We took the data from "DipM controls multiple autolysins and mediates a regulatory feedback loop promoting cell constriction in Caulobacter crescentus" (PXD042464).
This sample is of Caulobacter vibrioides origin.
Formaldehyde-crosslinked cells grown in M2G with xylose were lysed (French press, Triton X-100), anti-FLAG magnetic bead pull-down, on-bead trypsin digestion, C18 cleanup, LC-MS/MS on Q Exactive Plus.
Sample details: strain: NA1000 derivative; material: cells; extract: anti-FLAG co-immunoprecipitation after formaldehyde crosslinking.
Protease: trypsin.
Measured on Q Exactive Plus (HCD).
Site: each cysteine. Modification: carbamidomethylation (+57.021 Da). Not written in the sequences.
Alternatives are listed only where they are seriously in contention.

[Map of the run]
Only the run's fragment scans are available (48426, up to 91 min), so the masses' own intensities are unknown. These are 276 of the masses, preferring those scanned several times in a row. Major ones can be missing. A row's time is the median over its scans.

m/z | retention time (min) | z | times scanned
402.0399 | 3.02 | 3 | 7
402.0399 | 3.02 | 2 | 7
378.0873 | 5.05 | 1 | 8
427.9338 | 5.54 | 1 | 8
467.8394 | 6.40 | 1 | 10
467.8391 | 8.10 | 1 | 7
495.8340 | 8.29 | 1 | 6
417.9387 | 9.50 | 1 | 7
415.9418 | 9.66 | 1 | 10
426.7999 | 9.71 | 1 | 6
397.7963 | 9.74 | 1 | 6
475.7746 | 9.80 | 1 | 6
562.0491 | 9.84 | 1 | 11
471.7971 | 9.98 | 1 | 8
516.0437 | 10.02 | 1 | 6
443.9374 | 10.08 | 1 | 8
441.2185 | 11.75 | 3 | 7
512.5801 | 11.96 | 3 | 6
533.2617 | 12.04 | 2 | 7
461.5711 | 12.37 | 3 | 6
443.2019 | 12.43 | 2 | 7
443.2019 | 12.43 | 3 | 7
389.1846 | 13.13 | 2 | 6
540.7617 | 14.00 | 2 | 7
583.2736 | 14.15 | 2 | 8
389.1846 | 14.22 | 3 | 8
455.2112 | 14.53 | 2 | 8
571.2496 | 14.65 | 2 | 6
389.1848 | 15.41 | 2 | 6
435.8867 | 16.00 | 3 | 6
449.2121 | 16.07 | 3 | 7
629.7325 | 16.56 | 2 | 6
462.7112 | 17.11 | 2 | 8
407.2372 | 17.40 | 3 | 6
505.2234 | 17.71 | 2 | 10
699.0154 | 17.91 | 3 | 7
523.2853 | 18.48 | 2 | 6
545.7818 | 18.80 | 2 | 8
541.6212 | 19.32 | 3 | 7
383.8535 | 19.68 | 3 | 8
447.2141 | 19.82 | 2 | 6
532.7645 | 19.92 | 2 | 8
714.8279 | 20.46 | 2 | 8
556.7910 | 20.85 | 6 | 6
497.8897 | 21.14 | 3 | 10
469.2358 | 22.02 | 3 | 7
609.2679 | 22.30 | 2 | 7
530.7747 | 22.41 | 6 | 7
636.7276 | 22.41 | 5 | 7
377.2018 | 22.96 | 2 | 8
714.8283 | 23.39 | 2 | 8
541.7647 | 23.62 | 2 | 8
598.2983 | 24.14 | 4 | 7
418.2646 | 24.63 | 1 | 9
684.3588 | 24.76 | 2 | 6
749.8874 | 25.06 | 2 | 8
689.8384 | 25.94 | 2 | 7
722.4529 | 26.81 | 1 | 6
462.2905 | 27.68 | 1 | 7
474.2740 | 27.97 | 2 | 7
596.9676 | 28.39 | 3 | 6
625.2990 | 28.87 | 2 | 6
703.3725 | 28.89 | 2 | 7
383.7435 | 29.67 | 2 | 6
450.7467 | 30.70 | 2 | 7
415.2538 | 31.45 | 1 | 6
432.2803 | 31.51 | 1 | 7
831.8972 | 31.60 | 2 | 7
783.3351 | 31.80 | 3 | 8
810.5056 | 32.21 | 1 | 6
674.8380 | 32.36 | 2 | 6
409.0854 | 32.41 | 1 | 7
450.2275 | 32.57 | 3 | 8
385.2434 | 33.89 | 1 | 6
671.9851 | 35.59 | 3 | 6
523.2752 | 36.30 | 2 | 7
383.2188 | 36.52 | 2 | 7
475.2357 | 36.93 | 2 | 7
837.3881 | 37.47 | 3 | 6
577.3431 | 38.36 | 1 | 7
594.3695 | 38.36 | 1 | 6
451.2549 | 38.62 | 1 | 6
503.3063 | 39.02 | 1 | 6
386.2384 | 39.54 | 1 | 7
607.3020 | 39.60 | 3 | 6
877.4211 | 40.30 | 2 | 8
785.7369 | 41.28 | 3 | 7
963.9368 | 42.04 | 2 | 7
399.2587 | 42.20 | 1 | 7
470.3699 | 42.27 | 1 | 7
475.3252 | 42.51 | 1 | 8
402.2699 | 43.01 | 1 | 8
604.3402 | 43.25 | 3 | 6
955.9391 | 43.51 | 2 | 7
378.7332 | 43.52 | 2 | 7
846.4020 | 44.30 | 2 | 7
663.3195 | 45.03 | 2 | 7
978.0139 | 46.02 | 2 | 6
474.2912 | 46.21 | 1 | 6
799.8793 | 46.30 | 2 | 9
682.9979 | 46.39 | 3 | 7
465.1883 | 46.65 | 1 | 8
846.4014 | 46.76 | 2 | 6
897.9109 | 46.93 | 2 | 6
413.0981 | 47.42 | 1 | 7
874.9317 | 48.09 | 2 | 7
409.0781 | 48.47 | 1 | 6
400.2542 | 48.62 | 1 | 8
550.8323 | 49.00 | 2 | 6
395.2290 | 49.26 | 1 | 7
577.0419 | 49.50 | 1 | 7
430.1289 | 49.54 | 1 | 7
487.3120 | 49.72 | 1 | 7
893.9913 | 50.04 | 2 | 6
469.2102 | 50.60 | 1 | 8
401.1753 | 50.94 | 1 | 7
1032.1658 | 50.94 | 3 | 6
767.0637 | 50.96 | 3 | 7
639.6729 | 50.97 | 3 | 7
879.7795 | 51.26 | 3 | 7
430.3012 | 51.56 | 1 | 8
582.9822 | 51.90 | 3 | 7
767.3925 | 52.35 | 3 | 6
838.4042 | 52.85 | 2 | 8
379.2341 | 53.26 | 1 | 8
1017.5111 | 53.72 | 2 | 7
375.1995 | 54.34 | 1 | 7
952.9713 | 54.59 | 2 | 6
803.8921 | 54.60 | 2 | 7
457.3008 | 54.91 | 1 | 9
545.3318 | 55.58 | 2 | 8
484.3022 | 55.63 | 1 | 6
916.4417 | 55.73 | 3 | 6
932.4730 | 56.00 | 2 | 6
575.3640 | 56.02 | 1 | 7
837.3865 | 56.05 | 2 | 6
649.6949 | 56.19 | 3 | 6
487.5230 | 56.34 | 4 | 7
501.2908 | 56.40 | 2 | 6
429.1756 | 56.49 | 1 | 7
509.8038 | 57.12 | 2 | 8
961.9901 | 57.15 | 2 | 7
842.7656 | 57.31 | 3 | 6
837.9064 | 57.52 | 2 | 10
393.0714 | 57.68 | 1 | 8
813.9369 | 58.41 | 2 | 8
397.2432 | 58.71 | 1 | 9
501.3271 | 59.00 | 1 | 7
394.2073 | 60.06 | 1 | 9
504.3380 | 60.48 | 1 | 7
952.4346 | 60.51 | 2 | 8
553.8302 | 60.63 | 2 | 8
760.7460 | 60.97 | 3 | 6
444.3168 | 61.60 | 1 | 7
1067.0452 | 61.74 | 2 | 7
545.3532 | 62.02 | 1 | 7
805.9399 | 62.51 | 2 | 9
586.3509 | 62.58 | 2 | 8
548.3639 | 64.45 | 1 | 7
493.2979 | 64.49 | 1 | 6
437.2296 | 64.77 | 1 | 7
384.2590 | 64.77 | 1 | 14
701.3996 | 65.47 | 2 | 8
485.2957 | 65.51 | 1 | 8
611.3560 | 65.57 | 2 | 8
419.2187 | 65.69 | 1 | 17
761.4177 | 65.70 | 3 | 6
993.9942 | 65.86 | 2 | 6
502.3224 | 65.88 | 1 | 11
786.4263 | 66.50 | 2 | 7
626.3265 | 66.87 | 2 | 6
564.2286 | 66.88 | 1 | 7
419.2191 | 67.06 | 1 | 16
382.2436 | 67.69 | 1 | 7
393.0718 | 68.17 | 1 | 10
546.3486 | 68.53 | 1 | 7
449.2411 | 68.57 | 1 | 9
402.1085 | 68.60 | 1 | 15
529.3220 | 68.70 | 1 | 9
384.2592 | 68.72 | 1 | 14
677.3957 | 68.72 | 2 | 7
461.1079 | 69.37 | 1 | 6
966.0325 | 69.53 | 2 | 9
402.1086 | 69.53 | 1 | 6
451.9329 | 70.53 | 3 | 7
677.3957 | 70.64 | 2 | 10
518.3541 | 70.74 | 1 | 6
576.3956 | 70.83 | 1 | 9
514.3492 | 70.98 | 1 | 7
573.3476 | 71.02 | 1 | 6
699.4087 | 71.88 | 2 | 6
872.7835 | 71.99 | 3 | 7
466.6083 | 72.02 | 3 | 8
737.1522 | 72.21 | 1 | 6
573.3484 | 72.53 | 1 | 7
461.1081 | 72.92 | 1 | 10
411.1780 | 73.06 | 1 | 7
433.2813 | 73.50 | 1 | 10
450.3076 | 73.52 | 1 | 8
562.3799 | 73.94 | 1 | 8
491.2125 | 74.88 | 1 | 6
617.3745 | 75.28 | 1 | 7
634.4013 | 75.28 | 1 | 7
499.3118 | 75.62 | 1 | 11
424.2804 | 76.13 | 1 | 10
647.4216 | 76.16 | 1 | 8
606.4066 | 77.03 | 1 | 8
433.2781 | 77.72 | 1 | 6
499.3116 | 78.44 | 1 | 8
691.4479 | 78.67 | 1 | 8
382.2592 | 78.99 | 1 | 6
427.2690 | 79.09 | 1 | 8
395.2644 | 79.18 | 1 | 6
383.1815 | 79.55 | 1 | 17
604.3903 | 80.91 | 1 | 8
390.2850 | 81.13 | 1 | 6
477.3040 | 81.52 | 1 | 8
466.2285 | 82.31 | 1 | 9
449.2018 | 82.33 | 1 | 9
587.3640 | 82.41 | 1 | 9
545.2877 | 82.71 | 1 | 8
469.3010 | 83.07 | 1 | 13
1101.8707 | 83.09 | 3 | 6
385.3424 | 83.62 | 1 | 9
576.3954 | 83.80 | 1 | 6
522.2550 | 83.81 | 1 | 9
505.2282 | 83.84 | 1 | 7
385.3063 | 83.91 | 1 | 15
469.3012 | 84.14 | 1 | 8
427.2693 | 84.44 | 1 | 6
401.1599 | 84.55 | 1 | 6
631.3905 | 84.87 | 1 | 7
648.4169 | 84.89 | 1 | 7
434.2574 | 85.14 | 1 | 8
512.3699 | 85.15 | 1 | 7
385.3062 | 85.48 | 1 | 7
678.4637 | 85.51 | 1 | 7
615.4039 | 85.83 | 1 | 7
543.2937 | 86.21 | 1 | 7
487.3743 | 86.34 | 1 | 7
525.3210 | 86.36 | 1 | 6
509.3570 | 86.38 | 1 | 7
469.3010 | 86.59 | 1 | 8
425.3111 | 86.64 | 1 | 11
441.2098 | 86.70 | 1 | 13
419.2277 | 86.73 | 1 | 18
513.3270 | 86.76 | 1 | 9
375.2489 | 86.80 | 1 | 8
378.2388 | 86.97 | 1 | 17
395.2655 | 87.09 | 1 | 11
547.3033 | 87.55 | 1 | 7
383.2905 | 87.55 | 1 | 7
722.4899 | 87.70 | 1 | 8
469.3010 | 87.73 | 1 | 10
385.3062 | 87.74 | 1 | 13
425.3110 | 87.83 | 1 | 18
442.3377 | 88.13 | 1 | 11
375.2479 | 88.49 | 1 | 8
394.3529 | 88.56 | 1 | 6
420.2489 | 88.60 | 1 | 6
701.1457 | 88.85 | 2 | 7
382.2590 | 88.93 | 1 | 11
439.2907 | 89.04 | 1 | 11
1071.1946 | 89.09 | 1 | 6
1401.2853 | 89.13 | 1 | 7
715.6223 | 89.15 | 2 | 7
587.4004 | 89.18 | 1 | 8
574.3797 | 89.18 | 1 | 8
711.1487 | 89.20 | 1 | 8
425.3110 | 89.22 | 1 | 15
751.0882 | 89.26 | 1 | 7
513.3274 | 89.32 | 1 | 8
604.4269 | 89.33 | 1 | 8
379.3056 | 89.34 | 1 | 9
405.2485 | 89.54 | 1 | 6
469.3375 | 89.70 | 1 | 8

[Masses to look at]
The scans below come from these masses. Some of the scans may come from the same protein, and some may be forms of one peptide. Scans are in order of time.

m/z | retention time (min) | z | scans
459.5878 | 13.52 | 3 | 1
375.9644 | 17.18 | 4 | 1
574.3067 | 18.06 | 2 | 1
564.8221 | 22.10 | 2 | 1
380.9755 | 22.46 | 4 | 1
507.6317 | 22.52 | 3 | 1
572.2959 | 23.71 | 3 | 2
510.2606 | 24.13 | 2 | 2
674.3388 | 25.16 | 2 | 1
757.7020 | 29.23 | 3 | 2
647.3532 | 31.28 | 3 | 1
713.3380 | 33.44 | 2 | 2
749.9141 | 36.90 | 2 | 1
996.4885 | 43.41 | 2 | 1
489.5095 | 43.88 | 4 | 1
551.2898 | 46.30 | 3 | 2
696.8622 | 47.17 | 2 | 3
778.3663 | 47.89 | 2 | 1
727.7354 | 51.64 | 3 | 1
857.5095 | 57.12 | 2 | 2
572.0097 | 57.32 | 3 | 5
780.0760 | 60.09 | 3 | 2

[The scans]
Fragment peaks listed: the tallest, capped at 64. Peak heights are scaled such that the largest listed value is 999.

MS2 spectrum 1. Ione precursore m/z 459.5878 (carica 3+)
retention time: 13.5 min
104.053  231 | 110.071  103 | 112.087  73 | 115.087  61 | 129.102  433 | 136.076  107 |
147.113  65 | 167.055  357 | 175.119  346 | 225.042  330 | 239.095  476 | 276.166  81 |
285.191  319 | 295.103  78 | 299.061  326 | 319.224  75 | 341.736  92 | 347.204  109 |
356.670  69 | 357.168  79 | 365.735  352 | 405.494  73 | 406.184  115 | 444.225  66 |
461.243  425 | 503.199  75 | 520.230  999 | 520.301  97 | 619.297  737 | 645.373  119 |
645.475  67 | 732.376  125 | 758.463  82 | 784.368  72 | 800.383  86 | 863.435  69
Possible peptides:
1. TKKGVMIVNCAR (0.99)
Protein: D-3-phosphoglycerate dehydrogenase (CCNA_03322, A0A0H3CCT7)
Assigned peaks:
104.053	immonium M
112.087	immonium R-NH3
175.119	y1
285.191	int(KGV)
406.184	y3
503.199	y4-NH3
520.230	y4
619.297	y5
645.373	b6
732.376	y6
758.463	b7
863.435	y7

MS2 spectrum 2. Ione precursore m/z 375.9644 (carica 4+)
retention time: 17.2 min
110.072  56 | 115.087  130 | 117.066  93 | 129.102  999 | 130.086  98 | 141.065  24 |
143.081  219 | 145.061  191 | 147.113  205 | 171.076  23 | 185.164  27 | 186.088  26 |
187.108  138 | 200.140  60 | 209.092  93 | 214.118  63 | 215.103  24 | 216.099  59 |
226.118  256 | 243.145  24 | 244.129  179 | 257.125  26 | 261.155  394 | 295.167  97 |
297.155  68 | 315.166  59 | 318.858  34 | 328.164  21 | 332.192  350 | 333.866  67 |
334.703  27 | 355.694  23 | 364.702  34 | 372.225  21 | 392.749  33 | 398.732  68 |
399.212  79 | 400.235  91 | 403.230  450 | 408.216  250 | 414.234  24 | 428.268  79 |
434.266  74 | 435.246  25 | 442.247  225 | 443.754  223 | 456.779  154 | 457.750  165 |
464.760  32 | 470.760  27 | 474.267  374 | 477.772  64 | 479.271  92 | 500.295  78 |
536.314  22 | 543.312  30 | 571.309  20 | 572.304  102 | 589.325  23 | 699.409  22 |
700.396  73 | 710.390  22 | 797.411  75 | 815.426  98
Possible peptides:
1. SGAKLDKDVIAAANK (0.99)
Protein: D-3-phosphoglycerate dehydrogenase (CCNA_03322, A0A0H3CCT7)
Assigned peaks:
115.087	int(AA-CO)
117.066	a2
129.102	y1-H2O
130.086	y1-NH3
143.081	int(AA)
145.061	b2
147.113	y1
186.088	int(AN)
187.108	int(DV-CO)
200.140	int(AK)
214.118	int(AAA)
215.103	int(DV)
216.099	b3
243.145	y2-H2O
244.129	y2-NH3
257.125	int(AAN)
261.155	y2
315.166	y3-NH3
328.164	int(AAAN)
332.192	y3
399.212	b8-H2O++
403.230	y4
408.216	b8++
414.234	b13+++
457.750	b9++
474.267	y5
572.304	b6
700.396	b7
797.411	b8-H2O
815.426	b8

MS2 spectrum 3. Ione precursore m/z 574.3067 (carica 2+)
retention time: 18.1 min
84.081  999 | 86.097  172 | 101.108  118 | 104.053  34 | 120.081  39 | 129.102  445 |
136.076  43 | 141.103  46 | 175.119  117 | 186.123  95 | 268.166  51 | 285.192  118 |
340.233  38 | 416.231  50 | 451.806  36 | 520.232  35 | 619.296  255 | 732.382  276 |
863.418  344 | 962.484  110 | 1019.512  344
Compared with scan 1, the neutral mass is about 229.14 Da lighter. Shared peaks include scan 1's y1, y4, y5, y6 and y7. Shifted by that mass: scan 1's b6 to 416.231 (b4 here).
Possible peptides:
1. KGVMIVNCAR (0.99)
Protein: D-3-phosphoglycerate dehydrogenase (CCNA_03322, A0A0H3CCT7)
Assigned peaks:
84.081	immonium K-NH3
86.097	immonium L/I
101.108	a1
104.053	immonium M
175.119	y1
186.123	b2
268.166	b3-NH3
285.192	b3
416.231	b4
520.232	y4
619.296	y5
732.382	y6
863.418	y7
962.484	y8
1019.512	y9

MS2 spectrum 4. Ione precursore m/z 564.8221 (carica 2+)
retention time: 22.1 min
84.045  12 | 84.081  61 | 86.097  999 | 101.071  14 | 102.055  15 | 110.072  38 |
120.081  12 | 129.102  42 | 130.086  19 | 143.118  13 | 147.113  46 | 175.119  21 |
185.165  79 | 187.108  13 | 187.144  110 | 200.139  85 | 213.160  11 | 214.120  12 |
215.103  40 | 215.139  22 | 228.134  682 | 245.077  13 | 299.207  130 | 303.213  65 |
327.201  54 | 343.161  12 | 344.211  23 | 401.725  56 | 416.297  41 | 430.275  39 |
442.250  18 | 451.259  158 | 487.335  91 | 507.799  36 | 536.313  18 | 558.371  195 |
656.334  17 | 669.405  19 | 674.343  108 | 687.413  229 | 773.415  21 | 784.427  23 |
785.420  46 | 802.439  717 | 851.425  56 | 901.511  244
Possible peptides:
1. GGLVDEAALRK (0.99)
Protein: D-3-phosphoglycerate dehydrogenase (CCNA_03322, A0A0H3CCT7)
Assigned peaks:
84.045	immonium E-H2O
84.081	immonium K-NH3
86.097	immonium L/I
102.055	immonium E
129.102	y1-H2O
130.086	y1-NH3
147.113	y1
185.165	int(LV-CO)
187.108	int(VD-CO)
200.139	a3
213.160	int(LV)
215.103	int(VD)
228.134	b3
245.077	int(DE)
299.207	a4
303.213	y2
327.201	b4
344.211	y6++
401.725	y7++
416.297	y3
442.250	y8-H2O++
451.259	y8++
487.335	y4
507.799	y9++
536.313	y10++
558.371	y5
669.405	y6-H2O
687.413	y6
784.427	y7-H2O
785.420	y7-NH3
802.439	y7
901.511	y8

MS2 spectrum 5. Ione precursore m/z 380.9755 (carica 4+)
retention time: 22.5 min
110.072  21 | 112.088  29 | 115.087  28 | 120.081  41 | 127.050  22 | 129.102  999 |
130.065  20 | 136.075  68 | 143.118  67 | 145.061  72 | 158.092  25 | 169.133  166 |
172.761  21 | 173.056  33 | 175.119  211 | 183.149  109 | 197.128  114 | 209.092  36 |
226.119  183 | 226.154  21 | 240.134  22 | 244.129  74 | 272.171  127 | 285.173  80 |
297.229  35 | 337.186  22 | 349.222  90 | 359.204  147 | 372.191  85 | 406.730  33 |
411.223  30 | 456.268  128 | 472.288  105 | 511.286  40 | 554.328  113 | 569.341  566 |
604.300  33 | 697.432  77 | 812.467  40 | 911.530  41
Possible peptides:
1. DGLKPVVDKPISPR (0.99)
Protein: Two-component receiver domain protein (CCNA_02659, A0A0H3C9M1)
Assigned peaks:
112.088	immonium R-NH3
145.061	a2
158.092	y1-NH3
169.133	int(PV-CO)
173.056	b2
175.119	y1
197.128	int(PV)
226.154	int(KP)
244.129	int(DK)
272.171	y2
285.173	y5++
349.222	y6++
359.204	y3
406.730	y7++
411.223	int(PVVD)
456.268	y8++
472.288	y4
511.286	b5
554.328	y10++
569.341	y5
697.432	y6
812.467	y7
911.530	y8

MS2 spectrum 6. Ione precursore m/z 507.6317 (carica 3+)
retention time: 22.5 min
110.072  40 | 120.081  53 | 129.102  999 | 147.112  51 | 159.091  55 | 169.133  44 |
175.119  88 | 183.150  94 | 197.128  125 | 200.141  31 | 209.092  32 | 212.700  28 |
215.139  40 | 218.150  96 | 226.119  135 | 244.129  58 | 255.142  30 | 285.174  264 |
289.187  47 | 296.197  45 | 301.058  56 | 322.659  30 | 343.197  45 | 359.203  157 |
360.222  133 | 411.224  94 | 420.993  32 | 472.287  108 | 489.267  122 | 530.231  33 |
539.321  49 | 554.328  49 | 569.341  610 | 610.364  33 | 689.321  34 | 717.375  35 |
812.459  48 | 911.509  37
The same neutral mass as scan 5, in a different charge state and at about the same time. The peaks in common include that scan's y1, y3, y4, y5, y5++, y7 and y10++.
Possible peptides:
1. DGLKPVVDKPISPR (0.99)
Protein: Two-component receiver domain protein (CCNA_02659, A0A0H3C9M1)
Assigned peaks:
175.119	y1
255.142	y2-NH3
285.174	y5++
296.197	int(PVV)
343.197	int(VDK)
359.203	y3
411.224	int(PVVD)
472.287	y4
539.321	int(PVVDK)
554.328	y10++
569.341	y5
812.459	y7

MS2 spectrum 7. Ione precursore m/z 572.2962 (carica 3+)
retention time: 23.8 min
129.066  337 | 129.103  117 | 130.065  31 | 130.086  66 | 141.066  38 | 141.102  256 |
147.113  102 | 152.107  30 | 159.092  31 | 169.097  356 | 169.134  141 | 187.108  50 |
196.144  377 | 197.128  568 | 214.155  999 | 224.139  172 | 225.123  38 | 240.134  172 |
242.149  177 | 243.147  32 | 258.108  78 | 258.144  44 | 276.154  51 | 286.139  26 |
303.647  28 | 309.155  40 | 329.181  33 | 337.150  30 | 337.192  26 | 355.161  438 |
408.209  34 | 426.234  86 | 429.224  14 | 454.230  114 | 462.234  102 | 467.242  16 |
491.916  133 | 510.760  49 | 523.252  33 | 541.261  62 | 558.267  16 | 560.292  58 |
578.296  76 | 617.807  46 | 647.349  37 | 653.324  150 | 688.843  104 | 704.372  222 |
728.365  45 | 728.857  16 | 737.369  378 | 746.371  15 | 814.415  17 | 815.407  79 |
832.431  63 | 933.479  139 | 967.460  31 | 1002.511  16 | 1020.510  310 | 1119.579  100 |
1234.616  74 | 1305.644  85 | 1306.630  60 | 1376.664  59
Possible peptides:
1. QIPAADVSTQGGKWEK (0.99)
Protein: D-3-phosphoglycerate dehydrogenase (CCNA_03322, A0A0H3CCT7)
Assigned peaks:
129.103	y1-H2O
130.086	y1-NH3
141.102	int(PA-CO)
147.113	y1
159.092	immonium W
169.097	int(PA)
187.108	int(VS)
214.155	a2
224.139	b2-H2O
225.123	b2-NH3
240.134	int(PAA)
242.149	b2
243.147	int(GGK)
258.108	int(AAD)
258.144	y2-H2O
276.154	y2
286.139	int(ADV)
355.161	int(PAAD)
408.209	y7-NH3++
429.224	int(GGKW)
454.230	int(PAADV)
462.234	y3
467.242	y8++
491.916	y14+++
510.760	y9++
541.261	int(PAADVS)
560.292	y10++
578.296	b6-H2O
617.807	y11++
647.349	y5
653.324	y12++
688.843	y13++
704.372	y6
728.365	y14-H2O++
728.857	y14-NH3++
737.369	y14++
814.415	y7-H2O
815.407	y7-NH3
832.431	y7
933.479	y8
1020.510	y9
1119.579	y10
1234.616	y11
1305.644	y12

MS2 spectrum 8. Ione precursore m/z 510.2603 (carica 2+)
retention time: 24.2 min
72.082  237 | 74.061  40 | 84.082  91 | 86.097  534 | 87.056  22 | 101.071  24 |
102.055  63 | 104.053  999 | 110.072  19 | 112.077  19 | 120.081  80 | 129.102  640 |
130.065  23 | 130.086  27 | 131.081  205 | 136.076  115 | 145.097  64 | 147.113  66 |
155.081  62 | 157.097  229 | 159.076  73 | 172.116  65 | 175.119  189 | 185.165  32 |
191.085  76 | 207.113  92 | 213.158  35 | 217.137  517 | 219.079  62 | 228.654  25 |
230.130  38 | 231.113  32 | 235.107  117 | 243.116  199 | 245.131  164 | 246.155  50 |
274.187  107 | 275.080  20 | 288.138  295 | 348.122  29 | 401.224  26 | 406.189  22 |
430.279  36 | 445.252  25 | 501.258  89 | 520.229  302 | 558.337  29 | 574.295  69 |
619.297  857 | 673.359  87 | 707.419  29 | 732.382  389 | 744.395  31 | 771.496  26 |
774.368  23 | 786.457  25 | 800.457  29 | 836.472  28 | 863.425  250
Compared with scan 3, this peptide measures about 128.09 Da lighter. Recurring here: that scan's y1, y4, y5, y6 and y7. Moved by the same mass: scan 3's b3 to 157.097 (b2 here), b4 to 288.138 (b3 here).
Possible peptides:
1. GVMIVNCAR (0.99)
Protein: D-3-phosphoglycerate dehydrogenase (CCNA_03322, A0A0H3CCT7)
Assigned peaks:
72.082	immonium V
86.097	immonium L/I
87.056	immonium N
104.053	immonium M
129.102	a2
157.097	b2
175.119	y1
185.165	int(IV-CO)
213.158	int(IV)
217.137	int(MI-CO)
245.131	int(MI)
246.155	y2
275.080	int(NC)
288.138	b3
401.224	b4
406.189	y3
501.258	prec-H2O++
520.229	y4
619.297	y5
732.382	y6
774.368	b7
863.425	y7

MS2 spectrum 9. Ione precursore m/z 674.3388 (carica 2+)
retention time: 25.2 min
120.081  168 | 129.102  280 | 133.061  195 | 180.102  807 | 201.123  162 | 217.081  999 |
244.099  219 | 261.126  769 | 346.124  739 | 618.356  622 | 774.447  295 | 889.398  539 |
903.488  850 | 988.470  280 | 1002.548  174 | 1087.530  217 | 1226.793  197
Possible peptides:
1. TDEVEGVVVTGSR (0.90)
Protein: TonB-dependent receptor (CCNA_01585, A0A0H3C7T0)
Assigned peaks:
201.123	int(VT)
217.081	b2
346.124	b3
618.356	y6
774.447	y8
903.488	y9
1002.548	y10

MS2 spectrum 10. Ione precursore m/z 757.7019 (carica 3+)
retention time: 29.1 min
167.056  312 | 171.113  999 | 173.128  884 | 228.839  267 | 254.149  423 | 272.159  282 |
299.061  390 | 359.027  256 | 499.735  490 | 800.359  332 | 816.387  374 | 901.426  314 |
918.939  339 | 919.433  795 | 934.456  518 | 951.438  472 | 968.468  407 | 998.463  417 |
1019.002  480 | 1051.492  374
Possible peptides:
1. GITVSESRQEVSPTYDSLM(ox)R (0.90)
Protein: D-3-phosphoglycerate dehydrogenase (CCNA_03322, A0A0H3CCT7)
Assigned peaks:
171.113	b2
254.149	b3-H2O
272.159	b3
499.735	y8++
800.359	y6
918.939	b17++
998.463	y8

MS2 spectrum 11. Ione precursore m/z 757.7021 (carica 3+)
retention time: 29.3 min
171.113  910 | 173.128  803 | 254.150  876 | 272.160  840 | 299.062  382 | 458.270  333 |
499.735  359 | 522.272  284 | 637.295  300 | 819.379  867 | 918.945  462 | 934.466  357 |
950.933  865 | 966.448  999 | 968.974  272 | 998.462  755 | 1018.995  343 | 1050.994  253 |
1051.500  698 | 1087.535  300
The same precursor as scan 10 and at about the same time. Recurring here: scan 10's b2, b3, b17++, y8 and y8++.
Possible peptides:
1. GITVSESRQEVSPTYDSLM(ox)R (0.90)
Protein: D-3-phosphoglycerate dehydrogenase (CCNA_03322, A0A0H3CCT7)
Assigned peaks:
171.113	b2
254.150	b3-H2O
272.160	b3
458.270	y4-CH4SO
499.735	y8++
522.272	y4
637.295	y5
918.945	b17++
934.466	y8-CH4SO
950.933	y16++
998.462	y8
1018.995	y18-CH4SO++
1050.994	y18++
1087.535	b10

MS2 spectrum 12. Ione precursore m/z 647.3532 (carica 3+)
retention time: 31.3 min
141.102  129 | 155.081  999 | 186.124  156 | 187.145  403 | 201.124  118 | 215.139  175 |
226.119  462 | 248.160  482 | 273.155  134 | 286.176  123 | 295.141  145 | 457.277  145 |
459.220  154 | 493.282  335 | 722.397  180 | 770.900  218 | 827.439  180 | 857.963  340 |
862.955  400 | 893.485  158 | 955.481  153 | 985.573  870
Possible peptides:
1. GPASALSGKGEPGGSINIVTK (0.90)
Protein: TonB-dependent receptor (CCNA_01585, A0A0H3C7T0)
Assigned peaks:
155.081	b2
186.124	int(GK)
201.124	int(LS)
226.119	b3
248.160	y2
273.155	int(SGK)
295.141	b4-H2O
493.282	y10++
722.397	y15++
857.963	y18++
893.485	y19++
955.481	b11
985.573	y10

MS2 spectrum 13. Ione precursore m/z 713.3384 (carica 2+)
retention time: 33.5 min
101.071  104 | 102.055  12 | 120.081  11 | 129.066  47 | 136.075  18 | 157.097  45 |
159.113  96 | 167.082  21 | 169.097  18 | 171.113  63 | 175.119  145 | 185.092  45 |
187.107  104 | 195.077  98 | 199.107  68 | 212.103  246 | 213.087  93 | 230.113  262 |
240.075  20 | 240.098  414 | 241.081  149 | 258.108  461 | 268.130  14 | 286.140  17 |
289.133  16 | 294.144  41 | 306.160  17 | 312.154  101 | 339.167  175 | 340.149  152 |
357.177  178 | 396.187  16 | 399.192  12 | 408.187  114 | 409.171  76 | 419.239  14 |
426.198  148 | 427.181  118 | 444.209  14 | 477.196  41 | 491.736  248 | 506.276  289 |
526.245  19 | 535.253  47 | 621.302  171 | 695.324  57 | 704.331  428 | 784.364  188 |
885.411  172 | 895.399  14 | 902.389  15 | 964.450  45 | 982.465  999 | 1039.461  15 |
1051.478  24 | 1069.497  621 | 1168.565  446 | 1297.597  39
Possible peptides:
1. QEVSPTYDSLMR (0.99)
Protein: D-3-phosphoglycerate dehydrogenase (CCNA_03322, A0A0H3CCT7)
Assigned peaks:
101.071	a1
102.055	immonium E
136.075	immonium Y
157.097	int(SP-CO)
159.113	int(VS-CO)
167.082	int(SP-H2O)
169.097	int(VS-H2O)
171.113	int(PT-CO)
175.119	y1
185.092	int(SP)
187.107	int(VS)
199.107	int(PT)
230.113	a2
240.098	b2-H2O
241.081	b2-NH3
258.108	b2
268.130	int(SPT-H2O)
286.140	int(SPT)
289.133	y2-NH3
306.160	y2
339.167	b3-H2O
340.149	b3-NH3
357.177	b3
419.239	y3
426.198	b4-H2O
427.181	b4-NH3
444.209	b4
477.196	int(PTYD)
491.736	y8++
506.276	y4
526.245	y9-H2O++
535.253	y9++
621.302	y5
704.331	prec-H2O++
784.364	y6
885.411	y7
902.389	b8-H2O
964.450	y8-H2O
982.465	y8
1051.478	y9-H2O
1069.497	y9
1168.565	y10
1297.597	y11

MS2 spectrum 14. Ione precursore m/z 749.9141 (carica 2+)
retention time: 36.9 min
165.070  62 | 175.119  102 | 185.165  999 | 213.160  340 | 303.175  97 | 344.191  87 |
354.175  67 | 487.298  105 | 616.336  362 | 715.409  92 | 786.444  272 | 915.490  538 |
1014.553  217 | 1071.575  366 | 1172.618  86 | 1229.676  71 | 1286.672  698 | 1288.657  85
Possible peptides:
1. IVGGTGVEAVEAIQR (0.99)
Protein: Two-component receiver domain protein (CCNA_02659, A0A0H3C9M1)
Assigned peaks:
175.119	y1
185.165	a2
213.160	b2
303.175	y2
487.298	y4
616.336	y5
715.409	y6
786.444	y7
915.490	y8
1014.553	y9
1071.575	y10
1172.618	y11
1286.672	y13

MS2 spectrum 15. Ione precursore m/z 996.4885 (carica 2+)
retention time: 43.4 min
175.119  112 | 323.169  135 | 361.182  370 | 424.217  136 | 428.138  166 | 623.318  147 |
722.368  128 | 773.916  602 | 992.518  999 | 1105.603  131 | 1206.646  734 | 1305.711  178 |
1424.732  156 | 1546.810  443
Possible peptides:
1. SDGDAPGSVTLGGGVVYVGER (0.90)
Protein: TonB-dependent receptor (CCNA_01585, A0A0H3C7T0)
Assigned peaks:
175.119	y1
361.182	y3
428.138	b5-H2O
623.318	y5
773.916	y16++
992.518	y10
1105.603	y11
1206.646	y12
1305.711	y13
1546.810	y16

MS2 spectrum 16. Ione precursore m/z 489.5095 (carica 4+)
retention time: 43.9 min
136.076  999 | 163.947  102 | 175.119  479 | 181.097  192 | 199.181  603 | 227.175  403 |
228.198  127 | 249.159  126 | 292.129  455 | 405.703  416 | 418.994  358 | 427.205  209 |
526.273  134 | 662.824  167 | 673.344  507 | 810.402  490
Possible peptides:
1. LLYQLEANTVHFVHDR (0.90)
Protein: TonB-dependent receptor (CCNA_01585, A0A0H3C7T0)
Assigned peaks:
136.076	immonium Y
175.119	y1
199.181	a2
227.175	b2
292.129	int(YQ)
405.703	y6++
427.205	y3
526.273	y4
662.824	y11++
673.344	y5
810.402	y6

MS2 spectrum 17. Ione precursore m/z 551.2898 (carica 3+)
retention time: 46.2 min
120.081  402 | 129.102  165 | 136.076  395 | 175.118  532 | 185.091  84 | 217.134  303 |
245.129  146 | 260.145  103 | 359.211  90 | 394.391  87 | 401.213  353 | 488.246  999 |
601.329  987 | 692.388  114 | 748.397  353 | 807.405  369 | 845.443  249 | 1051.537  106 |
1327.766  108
Possible peptides:
1. MKVVAYDPFLSPER (0.98)
Protein: D-3-phosphoglycerate dehydrogenase (CCNA_03322, A0A0H3CCT7)
Assigned peaks:
120.081	immonium F
136.076	immonium Y
175.118	y1
185.091	int(SP)
217.134	int(PF-CO)
245.129	int(PF)
260.145	b2
359.211	b3
401.213	y3
488.246	y4
601.329	y5
748.397	y6
807.405	b7
845.443	y7
1051.537	b9

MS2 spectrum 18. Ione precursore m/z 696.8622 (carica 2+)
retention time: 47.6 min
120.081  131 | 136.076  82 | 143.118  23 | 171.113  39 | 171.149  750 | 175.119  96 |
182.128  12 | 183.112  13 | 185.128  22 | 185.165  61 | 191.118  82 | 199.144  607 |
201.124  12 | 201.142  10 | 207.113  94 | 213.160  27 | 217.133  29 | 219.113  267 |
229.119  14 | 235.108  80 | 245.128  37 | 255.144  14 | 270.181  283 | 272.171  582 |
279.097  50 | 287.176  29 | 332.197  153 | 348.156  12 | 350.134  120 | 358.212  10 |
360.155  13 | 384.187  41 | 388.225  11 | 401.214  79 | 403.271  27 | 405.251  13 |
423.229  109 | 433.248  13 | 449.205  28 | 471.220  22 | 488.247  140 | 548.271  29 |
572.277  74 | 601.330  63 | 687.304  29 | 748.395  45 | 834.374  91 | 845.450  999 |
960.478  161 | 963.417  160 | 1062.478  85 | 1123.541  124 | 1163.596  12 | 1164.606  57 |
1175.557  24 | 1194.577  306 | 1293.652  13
Compared with scan 17, the neutral mass is about 259.14 Da lighter. The peaks in common include that scan's y1, y3, y4, y5, y6 and y7. Shifted by that mass: scan 17's b7 to 548.271 (b5 here).
Possible peptides:
1. VVAYDPFLSPER (0.95)
Protein: D-3-phosphoglycerate dehydrogenase (CCNA_03322, A0A0H3CCT7)
Assigned peaks:
120.081	immonium F
136.076	immonium Y
143.118	int(VA-CO)
171.113	int(VA)
171.149	a2
175.119	y1
183.112	int(LS-H2O)
199.144	b2
201.124	int(LS)
207.113	int(AY-CO)
217.133	int(PF-CO)
235.108	int(AY)
245.128	int(PF)
270.181	b3
279.097	int(YD)
350.134	int(AYD)
358.212	int(PFL)
360.155	int(DPF)
384.187	y3-NH3
401.214	y3
405.251	a4
423.229	y7++
433.248	b4
449.205	int(VAYD)
471.220	y4-NH3
488.247	y4
548.271	b5
601.330	y5
748.395	y6
845.450	y7
960.478	y8
1123.541	y9
1194.577	y10
1293.652	y11
Another precursor seems to contribute: FALVEFDGQDPR [z=2] - b2 219.113, y2 272.171, b3 332.197, y5 572.277, y6 687.304, y7 834.374, y8 963.417, y9 1062.478

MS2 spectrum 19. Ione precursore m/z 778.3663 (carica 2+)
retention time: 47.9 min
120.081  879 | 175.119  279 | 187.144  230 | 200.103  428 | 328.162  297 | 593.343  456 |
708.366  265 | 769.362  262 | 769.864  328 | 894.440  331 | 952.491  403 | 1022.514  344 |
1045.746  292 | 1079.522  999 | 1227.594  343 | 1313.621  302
Possible peptides:
1. QNSFGGAWDAYAIR (0.99)
Protein: TonB-dependent receptor (CCNA_01585, A0A0H3C7T0)
Assigned peaks:
120.081	immonium F
175.119	y1
593.343	y5
708.366	y6
769.362	prec-H2O++
769.864	prec-NH3++
894.440	y7
1022.514	y9
1079.522	y10
1313.621	y12

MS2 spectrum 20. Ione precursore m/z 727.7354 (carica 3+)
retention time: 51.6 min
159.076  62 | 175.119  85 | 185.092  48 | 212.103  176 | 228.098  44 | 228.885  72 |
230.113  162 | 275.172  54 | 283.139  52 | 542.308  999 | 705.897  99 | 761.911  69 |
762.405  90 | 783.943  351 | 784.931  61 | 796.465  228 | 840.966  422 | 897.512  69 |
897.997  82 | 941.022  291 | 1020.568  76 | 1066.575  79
Possible peptides:
1. AASASINGVVIDPMRLPQSVR (0.90)
Protein: TonB-dependent receptor (CCNA_01585, A0A0H3C7T0)
Assigned peaks:
159.076	int(AS)
175.119	y1
212.103	b3-H2O
230.113	b3
283.139	b4-H2O
542.308	y9++
705.897	y12++
783.943	y14++
840.966	y15++
897.512	y16++
941.022	y17++
1066.575	y9-NH3

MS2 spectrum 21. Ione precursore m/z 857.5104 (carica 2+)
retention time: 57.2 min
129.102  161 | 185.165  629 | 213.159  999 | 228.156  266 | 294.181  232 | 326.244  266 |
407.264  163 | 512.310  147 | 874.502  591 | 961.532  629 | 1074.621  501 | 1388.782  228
Possible peptides:
1. VLIADKLSPAAVEIFK (0.99)
Protein: D-3-phosphoglycerate dehydrogenase (CCNA_03322, A0A0H3CCT7)
Assigned peaks:
129.102	y1-H2O
185.165	a2
213.159	b2
294.181	y2
326.244	b3
407.264	y3
512.310	b5
874.502	y8
961.532	y9
1074.621	y10
1388.782	y13

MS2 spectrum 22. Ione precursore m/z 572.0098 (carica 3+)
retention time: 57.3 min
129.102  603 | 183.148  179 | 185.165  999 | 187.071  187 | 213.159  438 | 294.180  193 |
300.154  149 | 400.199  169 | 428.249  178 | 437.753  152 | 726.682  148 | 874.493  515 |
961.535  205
The same neutral mass as scan 21, in a different charge state and at about the same time. Recurring here: that scan's b2, y2, y8 and y9.
Possible peptides:
1. VLIADKLSPAAVEIFK (0.90)
Protein: D-3-phosphoglycerate dehydrogenase (CCNA_03322, A0A0H3CCT7)
Assigned peaks:
129.102	y1-H2O
185.165	a2
187.071	int(AD)
213.159	b2
294.180	y2
300.154	int(IAD)
428.249	int(IADK)
437.753	y8++
874.493	y8
961.535	y9

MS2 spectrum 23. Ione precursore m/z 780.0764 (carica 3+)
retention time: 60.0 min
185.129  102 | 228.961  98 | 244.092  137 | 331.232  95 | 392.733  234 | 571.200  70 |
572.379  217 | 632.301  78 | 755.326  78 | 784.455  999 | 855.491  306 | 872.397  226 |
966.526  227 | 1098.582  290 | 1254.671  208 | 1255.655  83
Possible peptides:
1. VSADEDAIALVGVDQAPDAGLLAK (0.90)
Protein: D-3-phosphoglycerate dehydrogenase (CCNA_03322, A0A0H3CCT7)
Assigned peaks:
185.129	int(AI)
244.092	int(DQ)
331.232	y3
392.733	y8++
572.379	y6
784.455	y8
855.491	y9
872.397	b9
966.526	y10-NH3
1098.582	y11
1254.671	y13

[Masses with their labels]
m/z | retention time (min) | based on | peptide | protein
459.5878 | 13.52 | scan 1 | TKKGVMIVNCAR | D-3-phosphoglycerate dehydrogenase (A0A0H3CCT7)
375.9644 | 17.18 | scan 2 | SGAKLDKDVIAAANK | D-3-phosphoglycerate dehydrogenase (A0A0H3CCT7)
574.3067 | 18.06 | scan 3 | KGVMIVNCAR | D-3-phosphoglycerate dehydrogenase (A0A0H3CCT7)
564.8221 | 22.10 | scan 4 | GGLVDEAALRK | D-3-phosphoglycerate dehydrogenase (A0A0H3CCT7)
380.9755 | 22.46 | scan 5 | DGLKPVVDKPISPR | Two-component receiver domain protein (A0A0H3C9M1)
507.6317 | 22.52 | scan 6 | DGLKPVVDKPISPR | Two-component receiver domain protein (A0A0H3C9M1)
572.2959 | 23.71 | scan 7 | QIPAADVSTQGGKWEK | D-3-phosphoglycerate dehydrogenase (A0A0H3CCT7)
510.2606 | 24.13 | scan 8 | GVMIVNCAR | D-3-phosphoglycerate dehydrogenase (A0A0H3CCT7)
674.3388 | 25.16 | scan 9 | TDEVEGVVVTGSR | TonB-dependent receptor (A0A0H3C7T0)
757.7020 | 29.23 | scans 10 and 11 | GITVSESRQEVSPTYDSLM(ox)R | D-3-phosphoglycerate dehydrogenase (A0A0H3CCT7)
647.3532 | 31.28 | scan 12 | GPASALSGKGEPGGSINIVTK | TonB-dependent receptor (A0A0H3C7T0)
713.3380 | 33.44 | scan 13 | QEVSPTYDSLMR | D-3-phosphoglycerate dehydrogenase (A0A0H3CCT7)
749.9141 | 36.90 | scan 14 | IVGGTGVEAVEAIQR | Two-component receiver domain protein (A0A0H3C9M1)
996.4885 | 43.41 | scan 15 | SDGDAPGSVTLGGGVVYVGER | TonB-dependent receptor (A0A0H3C7T0)
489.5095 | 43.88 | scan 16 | LLYQLEANTVHFVHDR | TonB-dependent receptor (A0A0H3C7T0)
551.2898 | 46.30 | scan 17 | MKVVAYDPFLSPER | D-3-phosphoglycerate dehydrogenase (A0A0H3CCT7)
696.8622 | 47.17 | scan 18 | VVAYDPFLSPER | D-3-phosphoglycerate dehydrogenase (A0A0H3CCT7)
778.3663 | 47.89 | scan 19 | QNSFGGAWDAYAIR | TonB-dependent receptor (A0A0H3C7T0)
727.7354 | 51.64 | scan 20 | AASASINGVVIDPMRLPQSVR | TonB-dependent receptor (A0A0H3C7T0)
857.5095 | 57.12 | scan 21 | VLIADKLSPAAVEIFK | D-3-phosphoglycerate dehydrogenase (A0A0H3CCT7)
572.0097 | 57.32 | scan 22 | VLIADKLSPAAVEIFK | D-3-phosphoglycerate dehydrogenase (A0A0H3CCT7)
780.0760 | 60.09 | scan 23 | VSADEDAIALVGVDQAPDAGLLAK | D-3-phosphoglycerate dehydrogenase (A0A0H3CCT7)

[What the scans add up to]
- Scans 1, 2, 3, 4, 7, 8, 10, 11, 13, 17, 18, 21, 22 and 23: 12 peptides of D-3-phosphoglycerate dehydrogenase (CCNA_03322, A0A0H3CCT7). These scans cover residues 6-21, 52-66, 117-132, 166-179, 222-244, 396-415 and 488-511 of its 526 residues.
- Scans 5, 6 and 14: 2 peptides of Two-component receiver domain protein (CCNA_02659, A0A0H3C9M1). These scans cover residues 62-76 and 95-108 of its 120 residues.
- Scans 9, 12, 15, 16, 19 and 20: 6 peptides of TonB-dependent receptor (CCNA_01585, A0A0H3C7T0). These scans cover residues 29-62, 90-103, 143-163, 236-251 and 604-624 of its 693 residues.